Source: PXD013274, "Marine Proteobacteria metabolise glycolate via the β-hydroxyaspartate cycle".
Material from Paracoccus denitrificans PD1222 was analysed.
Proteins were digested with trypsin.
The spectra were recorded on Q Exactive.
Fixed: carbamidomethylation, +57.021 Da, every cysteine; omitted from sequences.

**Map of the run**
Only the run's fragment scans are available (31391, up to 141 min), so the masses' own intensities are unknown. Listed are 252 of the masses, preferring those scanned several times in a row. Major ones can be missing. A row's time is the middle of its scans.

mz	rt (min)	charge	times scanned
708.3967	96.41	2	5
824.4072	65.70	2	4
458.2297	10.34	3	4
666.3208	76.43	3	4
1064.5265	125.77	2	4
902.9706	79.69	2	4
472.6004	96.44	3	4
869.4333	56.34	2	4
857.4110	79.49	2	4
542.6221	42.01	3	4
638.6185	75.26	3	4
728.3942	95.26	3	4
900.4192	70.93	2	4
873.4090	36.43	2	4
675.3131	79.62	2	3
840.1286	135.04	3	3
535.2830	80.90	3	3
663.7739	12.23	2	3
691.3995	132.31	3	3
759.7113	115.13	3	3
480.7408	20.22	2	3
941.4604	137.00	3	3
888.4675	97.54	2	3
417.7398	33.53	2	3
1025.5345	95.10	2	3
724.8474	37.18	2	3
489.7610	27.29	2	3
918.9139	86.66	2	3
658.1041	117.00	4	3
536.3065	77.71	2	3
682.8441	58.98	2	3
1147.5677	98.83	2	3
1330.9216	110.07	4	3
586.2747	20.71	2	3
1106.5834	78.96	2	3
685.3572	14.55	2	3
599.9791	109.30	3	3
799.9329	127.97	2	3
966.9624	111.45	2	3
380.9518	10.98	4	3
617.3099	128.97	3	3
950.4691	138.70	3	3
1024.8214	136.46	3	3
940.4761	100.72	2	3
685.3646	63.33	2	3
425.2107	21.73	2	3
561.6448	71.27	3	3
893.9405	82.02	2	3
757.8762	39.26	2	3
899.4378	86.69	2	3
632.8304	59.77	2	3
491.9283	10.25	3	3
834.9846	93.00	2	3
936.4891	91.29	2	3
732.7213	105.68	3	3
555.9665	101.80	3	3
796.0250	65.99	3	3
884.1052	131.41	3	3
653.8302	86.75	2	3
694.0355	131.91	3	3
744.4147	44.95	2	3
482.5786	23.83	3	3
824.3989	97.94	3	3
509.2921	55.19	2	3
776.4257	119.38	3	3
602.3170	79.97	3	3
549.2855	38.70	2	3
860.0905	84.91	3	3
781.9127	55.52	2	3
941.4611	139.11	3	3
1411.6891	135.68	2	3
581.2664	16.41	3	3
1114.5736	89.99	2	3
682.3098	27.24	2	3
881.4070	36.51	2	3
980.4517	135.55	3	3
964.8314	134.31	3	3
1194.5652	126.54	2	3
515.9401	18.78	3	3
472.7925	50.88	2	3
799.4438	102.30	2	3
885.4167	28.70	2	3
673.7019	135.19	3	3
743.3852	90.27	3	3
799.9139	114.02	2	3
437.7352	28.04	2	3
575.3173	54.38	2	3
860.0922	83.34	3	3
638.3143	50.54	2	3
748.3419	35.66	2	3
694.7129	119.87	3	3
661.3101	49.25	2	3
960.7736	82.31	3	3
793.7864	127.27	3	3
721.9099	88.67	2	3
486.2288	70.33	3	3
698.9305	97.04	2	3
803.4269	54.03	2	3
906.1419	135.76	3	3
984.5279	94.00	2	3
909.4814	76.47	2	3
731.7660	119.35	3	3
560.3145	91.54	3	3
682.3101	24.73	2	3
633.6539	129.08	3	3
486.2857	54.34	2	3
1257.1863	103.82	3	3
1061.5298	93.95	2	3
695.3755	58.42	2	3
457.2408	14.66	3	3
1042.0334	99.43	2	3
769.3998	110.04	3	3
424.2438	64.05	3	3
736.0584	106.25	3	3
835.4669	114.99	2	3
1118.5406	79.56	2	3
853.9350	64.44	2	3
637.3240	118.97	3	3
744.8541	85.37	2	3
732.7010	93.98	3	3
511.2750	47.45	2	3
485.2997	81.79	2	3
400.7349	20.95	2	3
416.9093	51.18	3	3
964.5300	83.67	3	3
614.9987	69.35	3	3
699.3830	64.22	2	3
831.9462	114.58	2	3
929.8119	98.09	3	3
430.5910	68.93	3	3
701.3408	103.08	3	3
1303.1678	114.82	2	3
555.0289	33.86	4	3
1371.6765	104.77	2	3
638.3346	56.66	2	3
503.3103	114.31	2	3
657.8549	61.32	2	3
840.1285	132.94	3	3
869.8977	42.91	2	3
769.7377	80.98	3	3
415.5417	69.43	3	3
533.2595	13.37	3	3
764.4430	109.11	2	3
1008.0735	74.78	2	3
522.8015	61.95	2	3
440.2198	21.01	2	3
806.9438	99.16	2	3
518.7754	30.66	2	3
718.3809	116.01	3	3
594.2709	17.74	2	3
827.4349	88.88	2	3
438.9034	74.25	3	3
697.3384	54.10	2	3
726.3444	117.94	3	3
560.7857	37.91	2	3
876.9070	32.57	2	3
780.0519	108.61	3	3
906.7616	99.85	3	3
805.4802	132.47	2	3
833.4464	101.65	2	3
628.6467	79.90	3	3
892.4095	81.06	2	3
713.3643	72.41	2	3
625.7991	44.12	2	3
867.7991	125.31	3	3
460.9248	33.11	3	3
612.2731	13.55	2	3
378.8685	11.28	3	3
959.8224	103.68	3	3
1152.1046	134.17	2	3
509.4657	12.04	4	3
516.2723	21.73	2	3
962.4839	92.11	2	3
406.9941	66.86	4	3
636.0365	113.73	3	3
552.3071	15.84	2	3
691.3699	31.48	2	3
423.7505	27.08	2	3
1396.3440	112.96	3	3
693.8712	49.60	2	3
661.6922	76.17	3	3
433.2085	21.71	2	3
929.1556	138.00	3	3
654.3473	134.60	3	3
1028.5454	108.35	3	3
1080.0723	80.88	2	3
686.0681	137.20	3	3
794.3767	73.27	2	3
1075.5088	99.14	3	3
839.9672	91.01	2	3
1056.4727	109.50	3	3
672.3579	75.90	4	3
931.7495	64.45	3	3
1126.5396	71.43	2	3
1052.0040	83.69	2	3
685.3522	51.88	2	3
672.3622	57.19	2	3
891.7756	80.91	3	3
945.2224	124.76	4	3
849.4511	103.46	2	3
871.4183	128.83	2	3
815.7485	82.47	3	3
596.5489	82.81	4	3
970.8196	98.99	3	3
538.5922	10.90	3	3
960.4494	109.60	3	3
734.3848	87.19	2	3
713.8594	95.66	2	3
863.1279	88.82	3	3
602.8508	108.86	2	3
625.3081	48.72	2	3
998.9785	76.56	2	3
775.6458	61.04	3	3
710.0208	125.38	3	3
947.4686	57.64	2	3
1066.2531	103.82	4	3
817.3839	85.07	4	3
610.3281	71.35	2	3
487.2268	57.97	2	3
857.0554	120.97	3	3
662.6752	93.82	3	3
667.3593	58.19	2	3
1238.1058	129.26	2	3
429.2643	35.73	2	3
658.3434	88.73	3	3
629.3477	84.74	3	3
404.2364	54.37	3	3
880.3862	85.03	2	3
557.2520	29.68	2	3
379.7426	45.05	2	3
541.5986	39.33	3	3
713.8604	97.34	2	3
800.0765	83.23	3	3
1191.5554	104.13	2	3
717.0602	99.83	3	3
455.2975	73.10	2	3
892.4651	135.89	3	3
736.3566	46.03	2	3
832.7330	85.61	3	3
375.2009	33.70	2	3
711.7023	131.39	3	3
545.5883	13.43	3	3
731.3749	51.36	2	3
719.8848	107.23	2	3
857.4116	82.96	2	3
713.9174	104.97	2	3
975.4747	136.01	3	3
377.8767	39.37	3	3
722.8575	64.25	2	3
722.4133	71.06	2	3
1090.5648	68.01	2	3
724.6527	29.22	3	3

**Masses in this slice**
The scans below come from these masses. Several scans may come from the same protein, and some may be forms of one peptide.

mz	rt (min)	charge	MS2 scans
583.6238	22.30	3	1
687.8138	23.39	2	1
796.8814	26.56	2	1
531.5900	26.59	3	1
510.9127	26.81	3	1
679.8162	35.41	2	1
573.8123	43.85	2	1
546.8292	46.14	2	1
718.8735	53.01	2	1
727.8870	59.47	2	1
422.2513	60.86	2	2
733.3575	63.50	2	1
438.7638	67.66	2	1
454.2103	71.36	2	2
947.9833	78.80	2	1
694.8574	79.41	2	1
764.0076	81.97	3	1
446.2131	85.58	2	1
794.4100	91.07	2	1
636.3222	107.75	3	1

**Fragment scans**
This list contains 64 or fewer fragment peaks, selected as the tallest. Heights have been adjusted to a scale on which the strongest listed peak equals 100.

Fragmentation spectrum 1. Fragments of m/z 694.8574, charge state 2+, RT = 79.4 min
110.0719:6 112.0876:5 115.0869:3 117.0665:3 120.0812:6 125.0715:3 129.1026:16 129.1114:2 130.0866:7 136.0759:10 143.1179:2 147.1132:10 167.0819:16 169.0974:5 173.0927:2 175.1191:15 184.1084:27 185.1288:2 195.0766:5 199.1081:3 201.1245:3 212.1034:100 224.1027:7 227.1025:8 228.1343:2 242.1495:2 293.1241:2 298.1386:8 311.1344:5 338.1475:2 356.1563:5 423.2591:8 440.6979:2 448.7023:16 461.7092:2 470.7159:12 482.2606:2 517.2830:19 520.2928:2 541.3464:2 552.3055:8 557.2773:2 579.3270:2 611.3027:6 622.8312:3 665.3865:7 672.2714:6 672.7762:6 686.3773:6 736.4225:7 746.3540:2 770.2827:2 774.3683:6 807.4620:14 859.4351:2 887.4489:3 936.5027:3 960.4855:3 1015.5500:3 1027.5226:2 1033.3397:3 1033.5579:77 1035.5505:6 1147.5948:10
Peak labels: y9 = 1033.5579; y9 2+ = 517.2830; y1-H2O = 129.1026; y7 = 807.4620; imm(Y) = 136.0759; y10 = 1147.5948; y1 = 147.1132; internal PEA = 298.1386; y4 = 552.3055; y3 = 423.2591; y6 = 736.4225; y1-NH3 = 130.0866; b3-H2O = 224.1027; y5 = 665.3865; internal PEAALE = 611.3027; b4 = 356.1563; y8 = 936.5027; y11 2+ = 622.8312; a2 = 117.0665; y9-H2O = 1015.5500; internal PEAAL = 482.2606; b4-H2O = 338.1475
Candidate sequences:
* GSPNPEAALEYLK, probability 99%

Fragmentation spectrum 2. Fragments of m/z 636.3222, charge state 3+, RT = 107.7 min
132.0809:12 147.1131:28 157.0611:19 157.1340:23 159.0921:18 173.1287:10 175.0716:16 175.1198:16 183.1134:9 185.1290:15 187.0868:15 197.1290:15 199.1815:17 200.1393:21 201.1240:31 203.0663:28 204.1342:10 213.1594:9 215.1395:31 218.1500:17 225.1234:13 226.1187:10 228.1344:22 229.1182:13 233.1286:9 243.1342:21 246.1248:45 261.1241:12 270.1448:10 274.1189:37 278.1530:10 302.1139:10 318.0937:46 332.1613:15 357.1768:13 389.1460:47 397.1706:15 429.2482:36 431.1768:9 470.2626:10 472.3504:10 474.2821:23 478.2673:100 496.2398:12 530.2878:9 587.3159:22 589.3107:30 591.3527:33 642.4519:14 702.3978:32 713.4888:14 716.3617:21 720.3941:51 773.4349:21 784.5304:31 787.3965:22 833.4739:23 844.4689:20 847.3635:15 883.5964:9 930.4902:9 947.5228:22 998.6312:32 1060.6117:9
Peak labels: y4 = 478.2673; y6 = 720.3941; b3 = 318.0937; y5 = 591.3527; y2-NH3 = 201.1240; b2 = 203.0663; y1 = 147.1131; y7 = 833.4739; y8 = 947.5228; y2-H2O = 200.1393; y2 = 218.1500; a2 = 175.0716; internal PYA = 332.1613; b8 = 847.3635; internal EIN = 357.1768; internal LEIN = 470.2626; y8-NH3 = 930.4902; y9 = 1060.6117; b4 = 431.1768
Candidate sequences:
* SDDLSSLEINIELPYAK, probability 90%

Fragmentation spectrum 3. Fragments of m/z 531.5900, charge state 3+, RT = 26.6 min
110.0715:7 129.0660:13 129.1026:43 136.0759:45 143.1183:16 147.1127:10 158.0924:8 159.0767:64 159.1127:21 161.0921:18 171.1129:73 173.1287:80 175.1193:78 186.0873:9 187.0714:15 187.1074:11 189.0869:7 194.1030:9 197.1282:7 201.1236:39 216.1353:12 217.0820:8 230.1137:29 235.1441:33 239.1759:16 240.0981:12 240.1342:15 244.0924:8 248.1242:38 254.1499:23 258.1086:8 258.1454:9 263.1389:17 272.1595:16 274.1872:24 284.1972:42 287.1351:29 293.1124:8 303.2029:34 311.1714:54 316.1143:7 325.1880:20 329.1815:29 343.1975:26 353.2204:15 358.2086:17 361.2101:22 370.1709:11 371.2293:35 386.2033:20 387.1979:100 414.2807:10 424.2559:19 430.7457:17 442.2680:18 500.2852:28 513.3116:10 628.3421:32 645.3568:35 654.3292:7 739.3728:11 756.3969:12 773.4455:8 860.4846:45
Peak labels: y3 = 387.1979; y1 = 175.1193; imm(Y) = 136.0759; a2 = 235.1441; y5 = 628.3421; y4 = 500.2852; b2 = 263.1389; y6 = 756.3969; y3-NH3 = 370.1709; y6-NH3 = 739.3728; y3 2+ = 194.1030; y1-NH3 = 158.0924
Candidate sequences:
* VYEQDTTQQIPDR, probability 99%

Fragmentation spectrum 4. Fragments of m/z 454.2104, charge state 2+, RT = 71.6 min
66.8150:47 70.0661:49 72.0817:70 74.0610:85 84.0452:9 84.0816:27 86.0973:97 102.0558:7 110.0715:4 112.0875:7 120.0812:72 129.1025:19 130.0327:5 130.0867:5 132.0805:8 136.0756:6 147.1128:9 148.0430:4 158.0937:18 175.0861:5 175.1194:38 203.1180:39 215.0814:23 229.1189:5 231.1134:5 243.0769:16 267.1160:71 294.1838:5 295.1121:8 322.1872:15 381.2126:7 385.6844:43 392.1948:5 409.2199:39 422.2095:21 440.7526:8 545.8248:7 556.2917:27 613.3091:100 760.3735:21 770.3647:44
Peak labels: y5 = 613.3091; imm(F) = 120.0812; a2 = 267.1160; y3 = 409.2199; y1 = 175.1194; y4 = 556.2917; y6 = 760.3735; prec-CH4SO 2+ = 422.2095; y1-NH3 = 158.0937; y2 = 322.1872; b2 = 295.1121; imm(R-NH3) = 112.0875; y3-NH3 = 392.1948; b2-CH4SO = 231.1134
Candidate sequences:
* M[Oxidation]FGFSFR, probability 99%

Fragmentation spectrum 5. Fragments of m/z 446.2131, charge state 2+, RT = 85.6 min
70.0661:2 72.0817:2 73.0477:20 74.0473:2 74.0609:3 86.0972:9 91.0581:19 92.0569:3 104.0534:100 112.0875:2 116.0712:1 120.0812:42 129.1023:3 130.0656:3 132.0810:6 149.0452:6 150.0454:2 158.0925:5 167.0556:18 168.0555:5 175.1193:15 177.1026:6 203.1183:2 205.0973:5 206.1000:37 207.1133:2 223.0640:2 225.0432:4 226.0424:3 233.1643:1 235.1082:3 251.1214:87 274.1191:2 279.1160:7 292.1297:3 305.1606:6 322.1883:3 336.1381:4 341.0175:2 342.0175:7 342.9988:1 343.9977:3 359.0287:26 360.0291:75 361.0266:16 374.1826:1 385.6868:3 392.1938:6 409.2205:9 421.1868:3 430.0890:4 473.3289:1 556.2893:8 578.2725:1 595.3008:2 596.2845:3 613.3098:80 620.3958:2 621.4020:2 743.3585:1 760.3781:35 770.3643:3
Relative to scan 4, the neutral mass is about 15.99 Da lighter. Shared peaks include that scan's y1, y2, y3, y4, y5 and y6. Shifted by that mass: scan 4's b2 to 279.1160.
Peak labels: imm(M) = 104.0534; a2 = 251.1214; y5 = 613.3098; imm(F) = 120.0812; y6 = 760.3781; y1 = 175.1193; y3 = 409.2205; y4 = 556.2893; b2 = 279.1160; internal FG-CO = 177.1026; y3-NH3 = 392.1938; y2-NH3 = 305.1606; internal FG = 205.0973; y1-NH3 = 158.0925; b3 = 336.1381; internal FS = 235.1082; internal GFS = 292.1297; y5-NH3 = 596.2845; y2 = 322.1883; y5-H2O = 595.3008; imm(R-NH3) = 112.0875; internal FS-CO = 207.1133; internal GFS-H2O = 274.1191; y6-NH3 = 743.3585
Candidate sequences:
* MFGFSFR, probability 99%

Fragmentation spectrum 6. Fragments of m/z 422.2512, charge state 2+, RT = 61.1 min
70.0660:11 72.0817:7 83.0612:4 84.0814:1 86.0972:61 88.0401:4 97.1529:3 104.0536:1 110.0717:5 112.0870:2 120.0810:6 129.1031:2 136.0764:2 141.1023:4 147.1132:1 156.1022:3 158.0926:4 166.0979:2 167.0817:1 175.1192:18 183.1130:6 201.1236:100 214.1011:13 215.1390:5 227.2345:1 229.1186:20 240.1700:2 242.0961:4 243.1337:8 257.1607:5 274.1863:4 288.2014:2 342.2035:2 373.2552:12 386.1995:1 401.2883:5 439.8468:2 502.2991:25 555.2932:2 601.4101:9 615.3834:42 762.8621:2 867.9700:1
Peak labels: a2 = 201.1236; imm(L/I) = 86.0972; y5 = 615.3834; y4 = 502.2991; b2 = 229.1186; y1 = 175.1192; y3 = 373.2552; internal LE = 243.1337; imm(V) = 72.0817; internal LE-CO = 215.1390; y2-NH3 = 257.1607; a1 = 88.0401; y2 = 274.1863; y1-NH3 = 158.0926; b3 = 342.2035; imm(R-NH3) = 112.0870
Candidate sequences:
* DILEVVR, probability 99%

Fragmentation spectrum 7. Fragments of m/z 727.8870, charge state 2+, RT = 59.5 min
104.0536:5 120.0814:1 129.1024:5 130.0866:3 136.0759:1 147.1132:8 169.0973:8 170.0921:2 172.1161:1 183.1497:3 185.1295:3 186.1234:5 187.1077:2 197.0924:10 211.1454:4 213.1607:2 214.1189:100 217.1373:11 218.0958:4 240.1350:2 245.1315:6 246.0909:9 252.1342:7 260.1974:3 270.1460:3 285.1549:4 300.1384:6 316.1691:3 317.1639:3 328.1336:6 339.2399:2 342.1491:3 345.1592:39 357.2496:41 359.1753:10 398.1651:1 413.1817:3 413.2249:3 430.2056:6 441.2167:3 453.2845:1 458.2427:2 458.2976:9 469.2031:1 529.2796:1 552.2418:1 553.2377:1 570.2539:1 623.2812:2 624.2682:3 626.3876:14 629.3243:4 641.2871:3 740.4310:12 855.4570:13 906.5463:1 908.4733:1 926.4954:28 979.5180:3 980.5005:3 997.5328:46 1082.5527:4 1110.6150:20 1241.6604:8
Peak labels: b2 = 214.1189; y10 = 997.5328; y3 = 357.2496; b3 = 345.1592; y9 = 926.4954; y11 = 1110.6150; y6 = 626.3876; y8 = 855.4570; y7 = 740.4310; internal ML-CO = 217.1373; internal NML = 359.1753; b2-NH3 = 197.0924; y4 = 458.2976; internal NM = 246.0909; y12 = 1241.6604; y1 = 147.1132; internal PA = 169.0973; internal PAT-H2O = 252.1342; b3-NH3 = 328.1336; internal ML = 245.1315; imm(M) = 104.0536; y1-H2O = 129.1024; a2 = 186.1234; internal PL = 211.1454; internal NM-CO = 218.0958; y1-NH3 = 130.0866; y10-H2O = 979.5180; internal PL-CO = 183.1497; a3 = 317.1639; internal MLA = 316.1691; b4-NH3 = 441.2167; internal LA = 185.1295; y2 = 260.1974; y10-NH3 = 980.5005; internal PAT = 270.1460; y3-H2O = 339.2399; b4 = 458.2427; b5 = 529.2796; internal ADNP = 398.1651
Candidate sequences:
* VNMLAADNPATPLK, probability 99%

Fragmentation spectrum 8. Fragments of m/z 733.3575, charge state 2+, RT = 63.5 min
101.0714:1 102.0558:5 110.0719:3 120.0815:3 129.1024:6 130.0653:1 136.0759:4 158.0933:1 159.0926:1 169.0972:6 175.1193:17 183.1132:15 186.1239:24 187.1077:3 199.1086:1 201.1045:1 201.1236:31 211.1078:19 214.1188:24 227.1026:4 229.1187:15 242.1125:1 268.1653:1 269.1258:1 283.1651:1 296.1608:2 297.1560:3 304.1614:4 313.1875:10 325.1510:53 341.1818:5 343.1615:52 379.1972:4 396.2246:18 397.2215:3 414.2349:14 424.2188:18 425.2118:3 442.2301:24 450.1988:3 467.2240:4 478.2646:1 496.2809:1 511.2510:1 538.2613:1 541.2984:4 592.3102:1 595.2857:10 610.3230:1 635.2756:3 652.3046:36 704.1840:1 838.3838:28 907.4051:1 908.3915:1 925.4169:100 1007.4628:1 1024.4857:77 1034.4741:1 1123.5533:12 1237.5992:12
Peak labels: y8 = 925.4169; y9 = 1024.4857; b3-H2O = 325.1510; b3 = 343.1615; y6 = 652.3046; a2 = 201.1236; y7 = 838.3838; internal VN-CO = 186.1239; b4 = 442.2301; internal VN = 214.1188; b2-H2O = 211.1078; b4-H2O = 424.2188; y1 = 175.1193; b2 = 229.1187; a4 = 414.2349; y11 = 1237.5992; y10 = 1123.5533; internal VNV = 313.1875; y5 = 595.2857; internal VS-H2O = 169.0972; a1 = 102.0558; imm(Y) = 136.0759; y2 = 304.1614; y3 = 467.2240; b5 = 541.2984; internal VS = 187.1077; y3-NH3 = 450.1988; y6-NH3 = 635.2756; y4 = 538.2613; y9-NH3 = 1007.4628; y8-NH3 = 908.3915; y8-H2O = 907.4051; imm(W) = 159.0926; y1-NH3 = 158.0933; b6-H2O = 610.3230
Candidate sequences:
* EVNVVSWGGAYER, probability 99%

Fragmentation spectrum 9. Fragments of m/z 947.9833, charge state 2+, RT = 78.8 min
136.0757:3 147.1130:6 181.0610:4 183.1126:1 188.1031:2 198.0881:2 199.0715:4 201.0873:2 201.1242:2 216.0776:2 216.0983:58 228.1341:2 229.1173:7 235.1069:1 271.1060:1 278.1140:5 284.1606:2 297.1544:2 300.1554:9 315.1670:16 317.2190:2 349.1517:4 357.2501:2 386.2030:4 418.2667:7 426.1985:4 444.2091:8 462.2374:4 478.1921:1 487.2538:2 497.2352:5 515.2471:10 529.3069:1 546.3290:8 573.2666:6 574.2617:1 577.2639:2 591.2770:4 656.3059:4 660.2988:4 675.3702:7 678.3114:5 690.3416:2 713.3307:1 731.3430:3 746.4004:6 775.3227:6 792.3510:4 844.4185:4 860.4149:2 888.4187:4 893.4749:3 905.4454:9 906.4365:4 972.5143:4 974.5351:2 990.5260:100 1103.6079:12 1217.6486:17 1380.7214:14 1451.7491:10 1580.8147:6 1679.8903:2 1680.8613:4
Peak labels: y9 = 990.5260; b2 = 216.0983; y11 = 1217.6486; b3 = 315.1670; y12 = 1380.7214; y10 = 1103.6079; y13 = 1451.7491; b5 = 515.2471; b8 = 905.4454; internal VEA = 300.1554; y5 = 546.3290; b4 = 444.2091; y4 = 418.2667; internal VE = 229.1173; y6 = 675.3702; y14 = 1580.8147; b7-NH3 = 775.3227; y7 = 746.4004; y1 = 147.1130; internal PFAEQ = 573.2666; b6 = 678.3114; b5-H2O = 497.2352; internal YN = 278.1140; b7 = 792.3510; y9-H2O = 972.5143; b2-NH3 = 199.0715; internal AYN = 349.1517; b6-H2O = 660.2988; internal AYNI = 462.2374; b8-NH3 = 888.4187; b4-H2O = 426.1985; y8 = 893.4749; imm(Y) = 136.0757; internal QV = 228.1341; internal VE-CO = 201.1242; b3-H2O = 297.1544; y3 = 317.2190; internal EA = 201.0873; y9-NH3 2+ = 487.2538; a2 = 188.1031; b2-H2O = 198.0881; internal AY = 235.1069; internal EAYN = 478.1921; y5-NH3 = 529.3069
Candidate sequences:
* SQVEAYNIPFAEQTGIK, probability 99%

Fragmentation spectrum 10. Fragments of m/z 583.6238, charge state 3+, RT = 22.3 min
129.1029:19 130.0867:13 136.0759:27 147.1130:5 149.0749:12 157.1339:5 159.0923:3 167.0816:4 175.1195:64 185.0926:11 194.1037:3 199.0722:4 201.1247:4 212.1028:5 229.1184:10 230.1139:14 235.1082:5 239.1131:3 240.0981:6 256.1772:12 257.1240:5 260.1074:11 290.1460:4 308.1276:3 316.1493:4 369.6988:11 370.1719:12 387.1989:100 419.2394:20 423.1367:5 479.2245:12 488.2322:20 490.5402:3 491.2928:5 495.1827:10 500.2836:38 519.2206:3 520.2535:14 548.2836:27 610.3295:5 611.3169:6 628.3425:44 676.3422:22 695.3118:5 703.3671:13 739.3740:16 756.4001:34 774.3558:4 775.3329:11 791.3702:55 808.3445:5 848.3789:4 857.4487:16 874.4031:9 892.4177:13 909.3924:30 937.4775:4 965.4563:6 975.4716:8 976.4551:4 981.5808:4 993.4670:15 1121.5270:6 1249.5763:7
Compared with scan 3, the neutral mass is about 156.10 Da heavier. Shared peaks include that scan's y1, y3, y3 2+, y4, y5 and y6. Shifted by that mass: scan 3's b2 to 419.2394 (b3 here).
Peak labels: y3 = 387.1989; y1 = 175.1195; b6 = 791.3702; y5 = 628.3425; y4 = 500.2836; y6 = 756.4001; b4 = 548.2836; imm(Y) = 136.0759; b5 = 676.3422; b8-H2O 2+ = 488.2322; b3 = 419.2394; y7 = 857.4487; y6-NH3 = 739.3740; b8 = 993.4670; internal TQ = 230.1139; b7 = 892.4177; b2 = 256.1772; y3-NH3 = 370.1719; y6-H2O 2+ = 369.6988; b7-H2O = 874.4031; b10 = 1249.5763; b9 = 1121.5270; y5-NH3 = 611.3169; internal TQ-H2O = 212.1028; y5-H2O = 610.3295; internal QQ = 257.1240; y2 = 290.1460; y3 2+ = 194.1037
Candidate sequences:
* RVYEQDTTQQIPDR, probability 99%

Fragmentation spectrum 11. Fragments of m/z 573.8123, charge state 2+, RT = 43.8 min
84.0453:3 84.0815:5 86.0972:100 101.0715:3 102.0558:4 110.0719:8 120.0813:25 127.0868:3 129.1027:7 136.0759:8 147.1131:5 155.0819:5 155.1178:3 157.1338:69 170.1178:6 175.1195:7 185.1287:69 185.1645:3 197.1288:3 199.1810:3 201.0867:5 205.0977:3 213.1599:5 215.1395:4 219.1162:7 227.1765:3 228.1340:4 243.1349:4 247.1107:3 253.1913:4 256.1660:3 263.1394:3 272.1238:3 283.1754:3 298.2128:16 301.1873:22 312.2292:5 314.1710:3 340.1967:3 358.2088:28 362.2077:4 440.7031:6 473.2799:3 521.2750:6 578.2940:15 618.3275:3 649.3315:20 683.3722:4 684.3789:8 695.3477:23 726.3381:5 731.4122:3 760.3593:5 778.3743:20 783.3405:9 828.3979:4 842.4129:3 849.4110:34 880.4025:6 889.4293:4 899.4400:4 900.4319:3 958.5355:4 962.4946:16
Peak labels: imm(L/I) = 86.0972; b2 = 185.1287; a2 = 157.1338; y9 = 849.4110; y4 = 358.2088; y3 = 301.1873; y8 = 778.3743; y7 = 649.3315; y10 = 962.4946; b3 = 298.2128; y6 = 578.2940; imm(Y) = 136.0759; y1-H2O = 129.1027; y5 = 521.2750; y1 = 147.1131; internal GP = 155.0819; internal AE = 201.0867; imm(K-NH3) = 84.0815; y8-H2O = 760.3593; imm(E) = 102.0558; internal LAE = 314.1710; internal GP-CO = 127.0868; internal AEA = 272.1238; imm(E-H2O) = 84.0453; y3-H2O = 283.1754; internal LL-CO = 199.1810; y4-H2O = 340.1967; internal LL = 227.1765
Candidate sequences:
* ALLAEAGYGPGK, probability 90%

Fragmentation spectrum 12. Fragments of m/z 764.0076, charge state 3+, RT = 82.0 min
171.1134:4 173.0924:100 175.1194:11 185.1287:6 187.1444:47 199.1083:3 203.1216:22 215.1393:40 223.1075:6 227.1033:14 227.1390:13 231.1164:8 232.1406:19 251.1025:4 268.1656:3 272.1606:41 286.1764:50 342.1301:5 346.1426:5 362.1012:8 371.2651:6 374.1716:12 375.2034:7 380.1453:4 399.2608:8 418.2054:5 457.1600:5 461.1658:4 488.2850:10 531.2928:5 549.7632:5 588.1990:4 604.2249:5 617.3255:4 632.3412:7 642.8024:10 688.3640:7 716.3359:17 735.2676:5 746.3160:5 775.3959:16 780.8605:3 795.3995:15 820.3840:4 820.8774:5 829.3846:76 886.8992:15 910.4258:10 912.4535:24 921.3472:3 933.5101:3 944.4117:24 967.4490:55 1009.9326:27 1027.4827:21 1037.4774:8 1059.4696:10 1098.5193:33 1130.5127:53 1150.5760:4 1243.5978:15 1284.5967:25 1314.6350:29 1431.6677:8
Peak labels: b2 = 173.0924; y14 2+ = 829.3846; b3 = 272.1606; y10 = 1098.5193; y17 2+ = 1009.9326; y11 = 1284.5967; y16 2+ = 944.4117; y8 = 912.4535; internal VM-CO = 203.1216; y9 = 1027.4827; y12 2+ = 716.3359; y7 = 775.3959; y15 2+ = 886.8992; internal PE = 227.1033; internal PEF = 374.1716; y1 = 175.1194; y18 2+ = 1059.4696; y11 2+ = 642.8024; y4 = 488.2850; internal VM = 231.1164; internal MDD = 362.1012; y12 = 1431.6677; y6 = 688.3640; y3 = 375.2034; internal LA = 185.1287; y14-NH3 2+ = 820.8774; internal VMD = 346.1426; internal DDPE = 457.1600; y10 2+ = 549.7632; internal DPE = 342.1301; internal PEFWAD = 746.3160; internal AV = 171.1134; y5 = 617.3255; y14-H2O 2+ = 820.3840; internal PE-CO = 199.1083; y13 2+ = 780.8605
Candidate sequences:
* TAVMDDPEFWADHSAELAER, probability 99%
Probably mixed in: TIALYGDYTLADGR, charge 2, m/z 764.89; its peaks: b2 = 215.1393; y2 = 232.1406; b3 = 286.1764; b4 = 399.2608; y4 = 418.2054; y5 = 531.2928; y6 = 632.3412; y7 = 795.3995; y8 = 910.4258; y9 = 967.4490; y10 = 1130.5127; y11 = 1243.5978; y12 = 1314.6350

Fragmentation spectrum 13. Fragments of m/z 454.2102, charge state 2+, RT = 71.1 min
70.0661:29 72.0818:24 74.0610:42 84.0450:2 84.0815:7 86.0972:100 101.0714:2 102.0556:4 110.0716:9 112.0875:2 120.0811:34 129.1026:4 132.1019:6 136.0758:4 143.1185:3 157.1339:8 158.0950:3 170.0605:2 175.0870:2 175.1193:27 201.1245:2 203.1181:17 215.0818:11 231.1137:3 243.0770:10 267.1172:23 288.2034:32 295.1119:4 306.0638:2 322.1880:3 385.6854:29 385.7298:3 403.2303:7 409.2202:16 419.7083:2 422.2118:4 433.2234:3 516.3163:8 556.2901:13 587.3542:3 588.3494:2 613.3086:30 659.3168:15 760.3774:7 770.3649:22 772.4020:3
The same precursor as scan 4. Shared peaks include that scan's b2, y1, y2, y3, y4, y5 and y6.
Peak labels: imm(F) = 120.0811; y5 = 613.3086; y1 = 175.1193; a2 = 267.1172; y3 = 409.2202; y4 = 556.2901; y6 = 760.3774; b2 = 295.1119; prec-CH4SO 2+ = 422.2118; y1-NH3 = 158.0950; b2-CH4SO = 231.1137; y2 = 322.1880; imm(R-NH3) = 112.0875
Candidate sequences:
* M[Oxidation]FGFSFR, probability 99%

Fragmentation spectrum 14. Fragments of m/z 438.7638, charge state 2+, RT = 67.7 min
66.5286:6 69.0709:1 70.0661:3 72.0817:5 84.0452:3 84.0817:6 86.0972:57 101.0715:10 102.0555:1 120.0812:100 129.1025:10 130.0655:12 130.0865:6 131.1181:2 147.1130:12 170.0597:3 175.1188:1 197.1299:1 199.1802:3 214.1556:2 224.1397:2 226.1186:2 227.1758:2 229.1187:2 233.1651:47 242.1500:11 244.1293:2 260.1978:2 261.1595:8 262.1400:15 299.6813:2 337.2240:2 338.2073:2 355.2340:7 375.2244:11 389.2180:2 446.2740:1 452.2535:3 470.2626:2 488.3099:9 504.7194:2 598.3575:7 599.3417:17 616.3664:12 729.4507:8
Peak labels: imm(F) = 120.0812; imm(L/I) = 86.0972; a2 = 233.1651; y5-NH3 = 599.3417; y2 = 262.1400; y5 = 616.3664; y1 = 147.1130; internal LQ = 242.1500; y3 = 375.2244; y1-H2O = 129.1025; imm(Q) = 101.0715; y4 = 488.3099; y6 = 729.4507; b2 = 261.1595; internal LQL = 355.2340; b5-NH3 = 598.3575; y1-NH3 = 130.0865; imm(K-NH3) = 84.0817; imm(Q-NH3) = 84.0452; internal LL-CO = 199.1802; y2-H2O = 244.1293; b3 = 389.2180; internal QLLD = 470.2626; internal LQ-CO = 214.1556; y5-H2O 2+ = 299.6813; internal LD = 229.1187; internal LL = 227.1758
Candidate sequences:
* FLQLLDK, probability 99%

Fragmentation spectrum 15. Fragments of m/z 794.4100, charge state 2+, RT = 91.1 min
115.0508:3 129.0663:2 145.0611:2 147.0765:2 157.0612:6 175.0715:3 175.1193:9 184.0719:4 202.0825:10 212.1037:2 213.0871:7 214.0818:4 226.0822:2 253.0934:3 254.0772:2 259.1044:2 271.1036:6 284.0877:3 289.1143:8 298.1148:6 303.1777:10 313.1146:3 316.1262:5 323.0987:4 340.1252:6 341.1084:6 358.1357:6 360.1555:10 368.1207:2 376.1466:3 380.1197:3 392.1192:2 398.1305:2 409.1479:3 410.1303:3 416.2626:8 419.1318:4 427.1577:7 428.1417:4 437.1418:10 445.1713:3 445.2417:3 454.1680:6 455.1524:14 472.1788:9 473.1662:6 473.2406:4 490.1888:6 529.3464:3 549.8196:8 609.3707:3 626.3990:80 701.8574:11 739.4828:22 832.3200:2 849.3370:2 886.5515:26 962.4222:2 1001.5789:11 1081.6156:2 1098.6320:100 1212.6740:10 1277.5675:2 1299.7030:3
Peak labels: y9 = 1098.6320; y5 = 626.3990; y7 = 886.5515; y6 = 739.4828; y8 = 1001.5789; y10 = 1212.6740; internal SN = 202.0825; y2 = 303.1777; internal PDF = 360.1555; b6-H2O = 472.1788; y1 = 175.1193; b4 = 289.1143; y3 = 416.2626; y9 2+ = 549.8196; internal PD = 213.0871; b4-H2O = 271.1036; b2-H2O = 157.0612; b6 = 490.1888; b5-H2O = 358.1357; b6-NH3 = 473.1662; internal GGSN = 316.1262; b3-H2O = 214.0818; internal PDFL = 473.2406; internal SN-H2O = 184.0719; b5 = 376.1466; y5-NH3 = 609.3707; b2 = 175.0715; y4 = 529.3464; y11 = 1299.7030; internal GG = 115.0508; internal SG = 145.0611; a2 = 147.0765; internal GSN = 259.1044; internal NP = 212.1037; b9 = 849.3370; b10 = 962.4222
Candidate sequences:
* SSGGSNPDFLPLLQR, probability 99%

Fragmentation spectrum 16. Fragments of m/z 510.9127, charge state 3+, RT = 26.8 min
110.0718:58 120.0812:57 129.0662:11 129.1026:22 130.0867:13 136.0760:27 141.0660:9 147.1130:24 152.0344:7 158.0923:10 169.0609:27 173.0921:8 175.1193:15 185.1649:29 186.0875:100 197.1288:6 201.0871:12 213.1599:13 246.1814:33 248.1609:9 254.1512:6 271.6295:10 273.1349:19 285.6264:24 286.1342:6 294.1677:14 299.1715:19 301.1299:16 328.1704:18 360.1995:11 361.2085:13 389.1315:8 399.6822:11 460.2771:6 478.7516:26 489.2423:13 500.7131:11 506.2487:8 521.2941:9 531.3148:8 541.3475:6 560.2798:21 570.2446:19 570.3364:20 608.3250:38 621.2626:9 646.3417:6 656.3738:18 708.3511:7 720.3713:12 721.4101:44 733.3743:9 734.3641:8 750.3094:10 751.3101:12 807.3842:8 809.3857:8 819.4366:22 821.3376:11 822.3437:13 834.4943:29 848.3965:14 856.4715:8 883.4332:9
Peak labels: imm(H) = 110.0718; y2 = 246.1814; y1 = 147.1130; b4 2+ = 285.6264; y1-H2O = 129.1026; b4 = 570.2446; y8 = 848.3965; b2 = 294.1677; y3 = 361.2085; y1-NH3 = 130.0867; b6 2+ = 399.6822; b8 2+ = 500.7131; y7 = 733.3743; b4-CH4SO = 506.2487; y5 = 531.3148; b6-CH4SO = 734.3641; internal DSDA = 389.1315; y6 = 646.3417; y4 = 460.2771
Candidate sequences:
* RHM[Oxidation]EIDSDAVDVK, probability 99%
Probably mixed in: GQILSSSVTK, charge 2, m/z 510.29; its peaks: b2 = 186.0875; y2 = 248.1609; b3 = 299.1715; y5 = 521.2941; y6 = 608.3250; y7 = 721.4101; y8 = 834.4943

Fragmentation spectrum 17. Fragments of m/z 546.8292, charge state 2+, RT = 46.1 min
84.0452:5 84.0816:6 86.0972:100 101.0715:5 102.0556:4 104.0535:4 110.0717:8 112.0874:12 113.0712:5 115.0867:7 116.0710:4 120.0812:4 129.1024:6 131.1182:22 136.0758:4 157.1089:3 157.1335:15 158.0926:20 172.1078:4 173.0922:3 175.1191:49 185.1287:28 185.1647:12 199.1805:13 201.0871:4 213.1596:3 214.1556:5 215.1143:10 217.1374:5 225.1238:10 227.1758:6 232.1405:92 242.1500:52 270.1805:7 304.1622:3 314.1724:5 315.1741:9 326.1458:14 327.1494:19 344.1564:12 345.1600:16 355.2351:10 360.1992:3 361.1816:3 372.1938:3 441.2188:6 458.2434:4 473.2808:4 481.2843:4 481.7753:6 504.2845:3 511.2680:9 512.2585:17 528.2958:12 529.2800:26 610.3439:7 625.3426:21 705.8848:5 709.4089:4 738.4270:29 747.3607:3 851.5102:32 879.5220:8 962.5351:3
Peak labels: imm(L/I) = 86.0972; b2 = 242.1500; y1 = 175.1191; y7 = 851.5102; y6 = 738.4270; internal LA = 185.1287; y5 = 625.3426; y1-NH3 = 158.0926; y4 = 512.2585; internal LA-CO = 157.1335; internal IL-CO = 199.1805; imm(R-NH3) = 112.0874; b2-NH3 = 225.1238; b3 = 355.2351; imm(H) = 110.0717; internal IL = 227.1758; y8-NH3 2+ = 481.7753; y3 = 441.2188; imm(E-H2O) = 84.0452; imm(Q) = 101.0715; a2 = 214.1556; imm(E) = 102.0556; y8-H2O 2+ = 481.2843; y1-H2O = 157.1089; y2 = 304.1622; y8-NH3 = 962.5351
Candidate sequences:
* LQILLAHER, probability 99%
Probably mixed in: IVGLVHIGQR, charge 2, m/z 546.34; its peaks: b2 = 213.1596; b3 = 270.1805; y3 = 360.1992; y4 = 473.2808; y5 = 610.3439; y6 = 709.4089; y8 = 879.5220

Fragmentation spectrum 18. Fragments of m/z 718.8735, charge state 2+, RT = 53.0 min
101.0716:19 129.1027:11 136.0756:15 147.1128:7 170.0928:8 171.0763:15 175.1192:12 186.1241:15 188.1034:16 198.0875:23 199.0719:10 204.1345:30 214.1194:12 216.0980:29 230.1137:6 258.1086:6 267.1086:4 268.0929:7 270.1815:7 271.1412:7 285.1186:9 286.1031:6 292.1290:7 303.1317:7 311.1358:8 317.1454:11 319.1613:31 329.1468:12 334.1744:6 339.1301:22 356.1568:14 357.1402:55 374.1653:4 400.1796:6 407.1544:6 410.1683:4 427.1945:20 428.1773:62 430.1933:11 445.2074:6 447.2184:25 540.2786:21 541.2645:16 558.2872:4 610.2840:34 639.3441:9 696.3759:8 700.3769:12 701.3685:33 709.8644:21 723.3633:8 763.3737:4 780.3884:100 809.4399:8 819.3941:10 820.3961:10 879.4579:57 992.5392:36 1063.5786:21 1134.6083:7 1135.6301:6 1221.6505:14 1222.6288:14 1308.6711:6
Peak labels: y7 = 780.3884; b5-NH3 = 428.1773; y8 = 879.4579; b4-NH3 = 357.1402; y9 = 992.5392; y5 = 610.2840; y3 = 319.1613; y2 = 204.1345; b2 = 216.0980; y4 = 447.2184; b2-H2O = 198.0875; b6-H2O = 540.2786; prec-H2O 2+ = 709.8644; y10 = 1063.5786; b5-H2O = 427.1945; a1 = 101.0716; b6-NH3 = 541.2645; a2 = 188.1034; y2-H2O = 186.1241; imm(Y) = 136.0756; y12 = 1221.6505; b4-H2O = 356.1568; internal SSAA = 317.1454; y1-H2O = 129.1027; y4-NH3 = 430.1933; b2-NH3 = 199.0719; b7-H2O = 639.3441; b3-H2O = 285.1186; y6 = 723.3633; b8-H2O = 696.3759; y1 = 147.1128; b3 = 303.1317; y11 = 1134.6083; internal LVG = 270.1815; internal YQ = 292.1290; y13 = 1308.6711; internal SAA = 230.1137; b5 = 445.2074; internal YQD = 407.1544; b3-NH3 = 286.1031; internal GLY = 334.1744; b4 = 374.1653; b6 = 558.2872
Candidate sequences:
* QSSAALVGLYQDGK, probability 99%

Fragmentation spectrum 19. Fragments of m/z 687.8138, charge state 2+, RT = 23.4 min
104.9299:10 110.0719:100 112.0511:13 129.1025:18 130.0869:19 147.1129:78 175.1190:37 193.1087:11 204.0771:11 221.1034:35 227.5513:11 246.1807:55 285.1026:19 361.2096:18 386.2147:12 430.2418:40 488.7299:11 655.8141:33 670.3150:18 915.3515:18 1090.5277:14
Relative to scan 16, this peptide measures about 156.10 Da lighter. Shared peaks include that scan's y1, y2 and y3.
Peak labels: imm(H) = 110.0719; y1 = 147.1129; y2 = 246.1807; b2-CH4SO = 221.1034; prec-CH4SO 2+ = 655.8141; y1-NH3 = 130.0869; b2 = 285.1026; y3 = 361.2096; y1-H2O = 129.1025; b8 = 915.3515; y10 = 1090.5277
Candidate sequences:
* HM[Oxidation]EIDSDAVDVK, probability 90%

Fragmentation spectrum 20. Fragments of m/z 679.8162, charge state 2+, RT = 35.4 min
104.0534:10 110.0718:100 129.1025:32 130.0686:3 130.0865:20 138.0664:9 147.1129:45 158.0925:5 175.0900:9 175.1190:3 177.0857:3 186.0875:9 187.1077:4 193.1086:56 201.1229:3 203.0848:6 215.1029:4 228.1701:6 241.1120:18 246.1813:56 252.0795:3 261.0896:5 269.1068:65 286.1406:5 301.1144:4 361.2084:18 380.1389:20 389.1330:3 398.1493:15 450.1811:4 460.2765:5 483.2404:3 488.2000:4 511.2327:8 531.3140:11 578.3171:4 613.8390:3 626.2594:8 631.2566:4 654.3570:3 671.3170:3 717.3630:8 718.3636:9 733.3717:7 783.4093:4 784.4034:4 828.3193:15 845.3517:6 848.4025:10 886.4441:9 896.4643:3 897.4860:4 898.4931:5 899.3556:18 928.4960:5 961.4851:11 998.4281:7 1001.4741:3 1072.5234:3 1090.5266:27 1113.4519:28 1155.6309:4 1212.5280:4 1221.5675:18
Relative to scan 19, this peptide measures about 16.00 Da lighter. Recurring here: scan 19's y1, y2, y3 and y10. Shifted by that mass: scan 19's b2 to 269.1068, b8 to 899.3556.
Peak labels: imm(H) = 110.0718; b2 = 269.1068; y2 = 246.1813; y1 = 147.1129; y1-H2O = 129.1025; b10 = 1113.4519; y10 = 1090.5266; b3-H2O = 380.1389; y1-NH3 = 130.0865; y3 = 361.2084; b8 = 899.3556; a2 = 241.1120; y11 = 1221.5675; b7 = 828.3193; b3 = 398.1493; y9 = 961.4851; y5 = 531.3140; y8 = 848.4025; imm(M) = 104.0534; b5 = 626.2594; b4 = 511.2327; y7 = 733.3717; b9 = 998.4281; y2-H2O = 228.1701; internal DAV = 286.1406; internal ME = 261.0896; y4 = 460.2765; internal VD = 215.1029; b8 2+ = 450.1811; b11 = 1212.5280; internal VD-CO = 187.1077; y10-H2O = 1072.5234; internal DSDA = 389.1330; a4 = 483.2404
Candidate sequences:
* HMEIDSDAVDVK, probability 99%

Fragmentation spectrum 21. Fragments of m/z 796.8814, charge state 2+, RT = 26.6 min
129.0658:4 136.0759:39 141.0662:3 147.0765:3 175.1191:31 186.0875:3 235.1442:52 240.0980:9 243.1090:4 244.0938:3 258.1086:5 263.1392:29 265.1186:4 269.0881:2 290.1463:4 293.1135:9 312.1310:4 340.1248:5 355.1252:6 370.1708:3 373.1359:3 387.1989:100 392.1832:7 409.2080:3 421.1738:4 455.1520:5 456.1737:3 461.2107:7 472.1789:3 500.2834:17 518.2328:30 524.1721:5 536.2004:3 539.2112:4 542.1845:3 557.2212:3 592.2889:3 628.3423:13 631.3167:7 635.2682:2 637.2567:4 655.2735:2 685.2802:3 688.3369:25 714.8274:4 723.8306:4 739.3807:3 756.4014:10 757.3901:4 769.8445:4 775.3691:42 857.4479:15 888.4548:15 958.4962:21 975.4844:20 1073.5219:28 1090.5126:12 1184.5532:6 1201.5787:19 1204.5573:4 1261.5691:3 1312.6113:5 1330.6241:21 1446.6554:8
The same neutral mass as scan 3, at another charge and at about the same time. The peaks in common include scan 3's b2, y1, y3, y4, y5 and y6.
Peak labels: y3 = 387.1989; a2 = 235.1442; imm(Y) = 136.0759; y1 = 175.1191; b2 = 263.1392; y9 = 1073.5219; y8 = 958.4962; y11 = 1330.6241; y10 = 1201.5787; y4 = 500.2834; y7 = 857.4479; y5 = 628.3423; y6 = 756.4014; internal YE = 293.1135; internal EQ-H2O = 240.0980; b3 = 392.1832; internal EQD-H2O = 355.1252; y10-NH3 = 1184.5532; y11-H2O = 1312.6113; internal EQ = 258.1086; y2 = 290.1463; internal YEQ = 421.1738; internal YE-CO = 265.1186; y3-NH3 = 370.1708; internal YEQD = 536.2004; internal QD = 244.0938; y6-NH3 = 739.3807; y10-H2O 2+ = 592.2889; internal EQD = 373.1359; b5 = 635.2682
Candidate sequences:
* VYEQDTTQQIPDR, probability 99%

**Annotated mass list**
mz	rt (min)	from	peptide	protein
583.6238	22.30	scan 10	RVYEQDTTQQIPDR	Anti-sigma factor NepR domain-containing protein (A1B5W1)
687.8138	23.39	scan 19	HM[Oxidation]EIDSDAVDVK	minE
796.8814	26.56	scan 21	VYEQDTTQQIPDR	Anti-sigma factor NepR domain-containing protein (A1B5W1)
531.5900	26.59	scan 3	VYEQDTTQQIPDR	Anti-sigma factor NepR domain-containing protein (A1B5W1)
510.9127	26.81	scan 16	RHM[Oxidation]EIDSDAVDVK	minE
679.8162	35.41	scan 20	HMEIDSDAVDVK	minE
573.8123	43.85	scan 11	ALLAEAGYGPGK	-
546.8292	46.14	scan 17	LQILLAHER	minE
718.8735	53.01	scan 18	QSSAALVGLYQDGK	Polyamine ABC trasnporter, periplasmic polyamine-binding protein (A1B3Z9)
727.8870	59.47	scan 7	VNMLAADNPATPLK	Polyamine ABC trasnporter, periplasmic polyamine-binding protein (A1B3Z9)
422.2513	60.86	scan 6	DILEVVR	minE
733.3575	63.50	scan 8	EVNVVSWGGAYER	Polyamine ABC trasnporter, periplasmic polyamine-binding protein (A1B3Z9)
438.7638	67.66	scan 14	FLQLLDK	Anti-sigma factor NepR domain-containing protein (A1B5W1)
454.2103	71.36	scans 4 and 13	M[Oxidation]FGFSFR	minE
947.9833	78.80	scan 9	SQVEAYNIPFAEQTGIK	Polyamine ABC trasnporter, periplasmic polyamine-binding protein (A1B3Z9)
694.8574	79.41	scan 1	GSPNPEAALEYLK	Polyamine ABC trasnporter, periplasmic polyamine-binding protein (A1B3Z9)
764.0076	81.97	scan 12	TAVMDDPEFWADHSAELAER	Polyamine ABC trasnporter, periplasmic polyamine-binding protein (A1B3Z9)
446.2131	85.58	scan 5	MFGFSFR	minE
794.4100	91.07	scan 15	SSGGSNPDFLPLLQR	minE
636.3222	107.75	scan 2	SDDLSSLEINIELPYAK	minE

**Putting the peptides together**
- Scans 1, 7, 8, 9, 12 and 18: 6 peptides of Polyamine ABC trasnporter, periplasmic polyamine-binding protein (Pden_2151, A1B3Z9). These scans cover residues 24-67, 270-282, 304-317 and 333-352 of its 359 residues.
- Scans 2, 4, 5, 6, 13, 15, 16, 17, 19 and 20: 7 peptides of Cell division topological specificity factor (minE, A1BB78). These scans cover residues 1-7, 21-64 and 68-84 of its 89 residues.
- Scans 3, 10, 14 and 21: 3 peptides of Anti-sigma factor NepR domain-containing protein (Pden_2821, A1B5W1). These scans cover residues 23-43 of its 48 residues.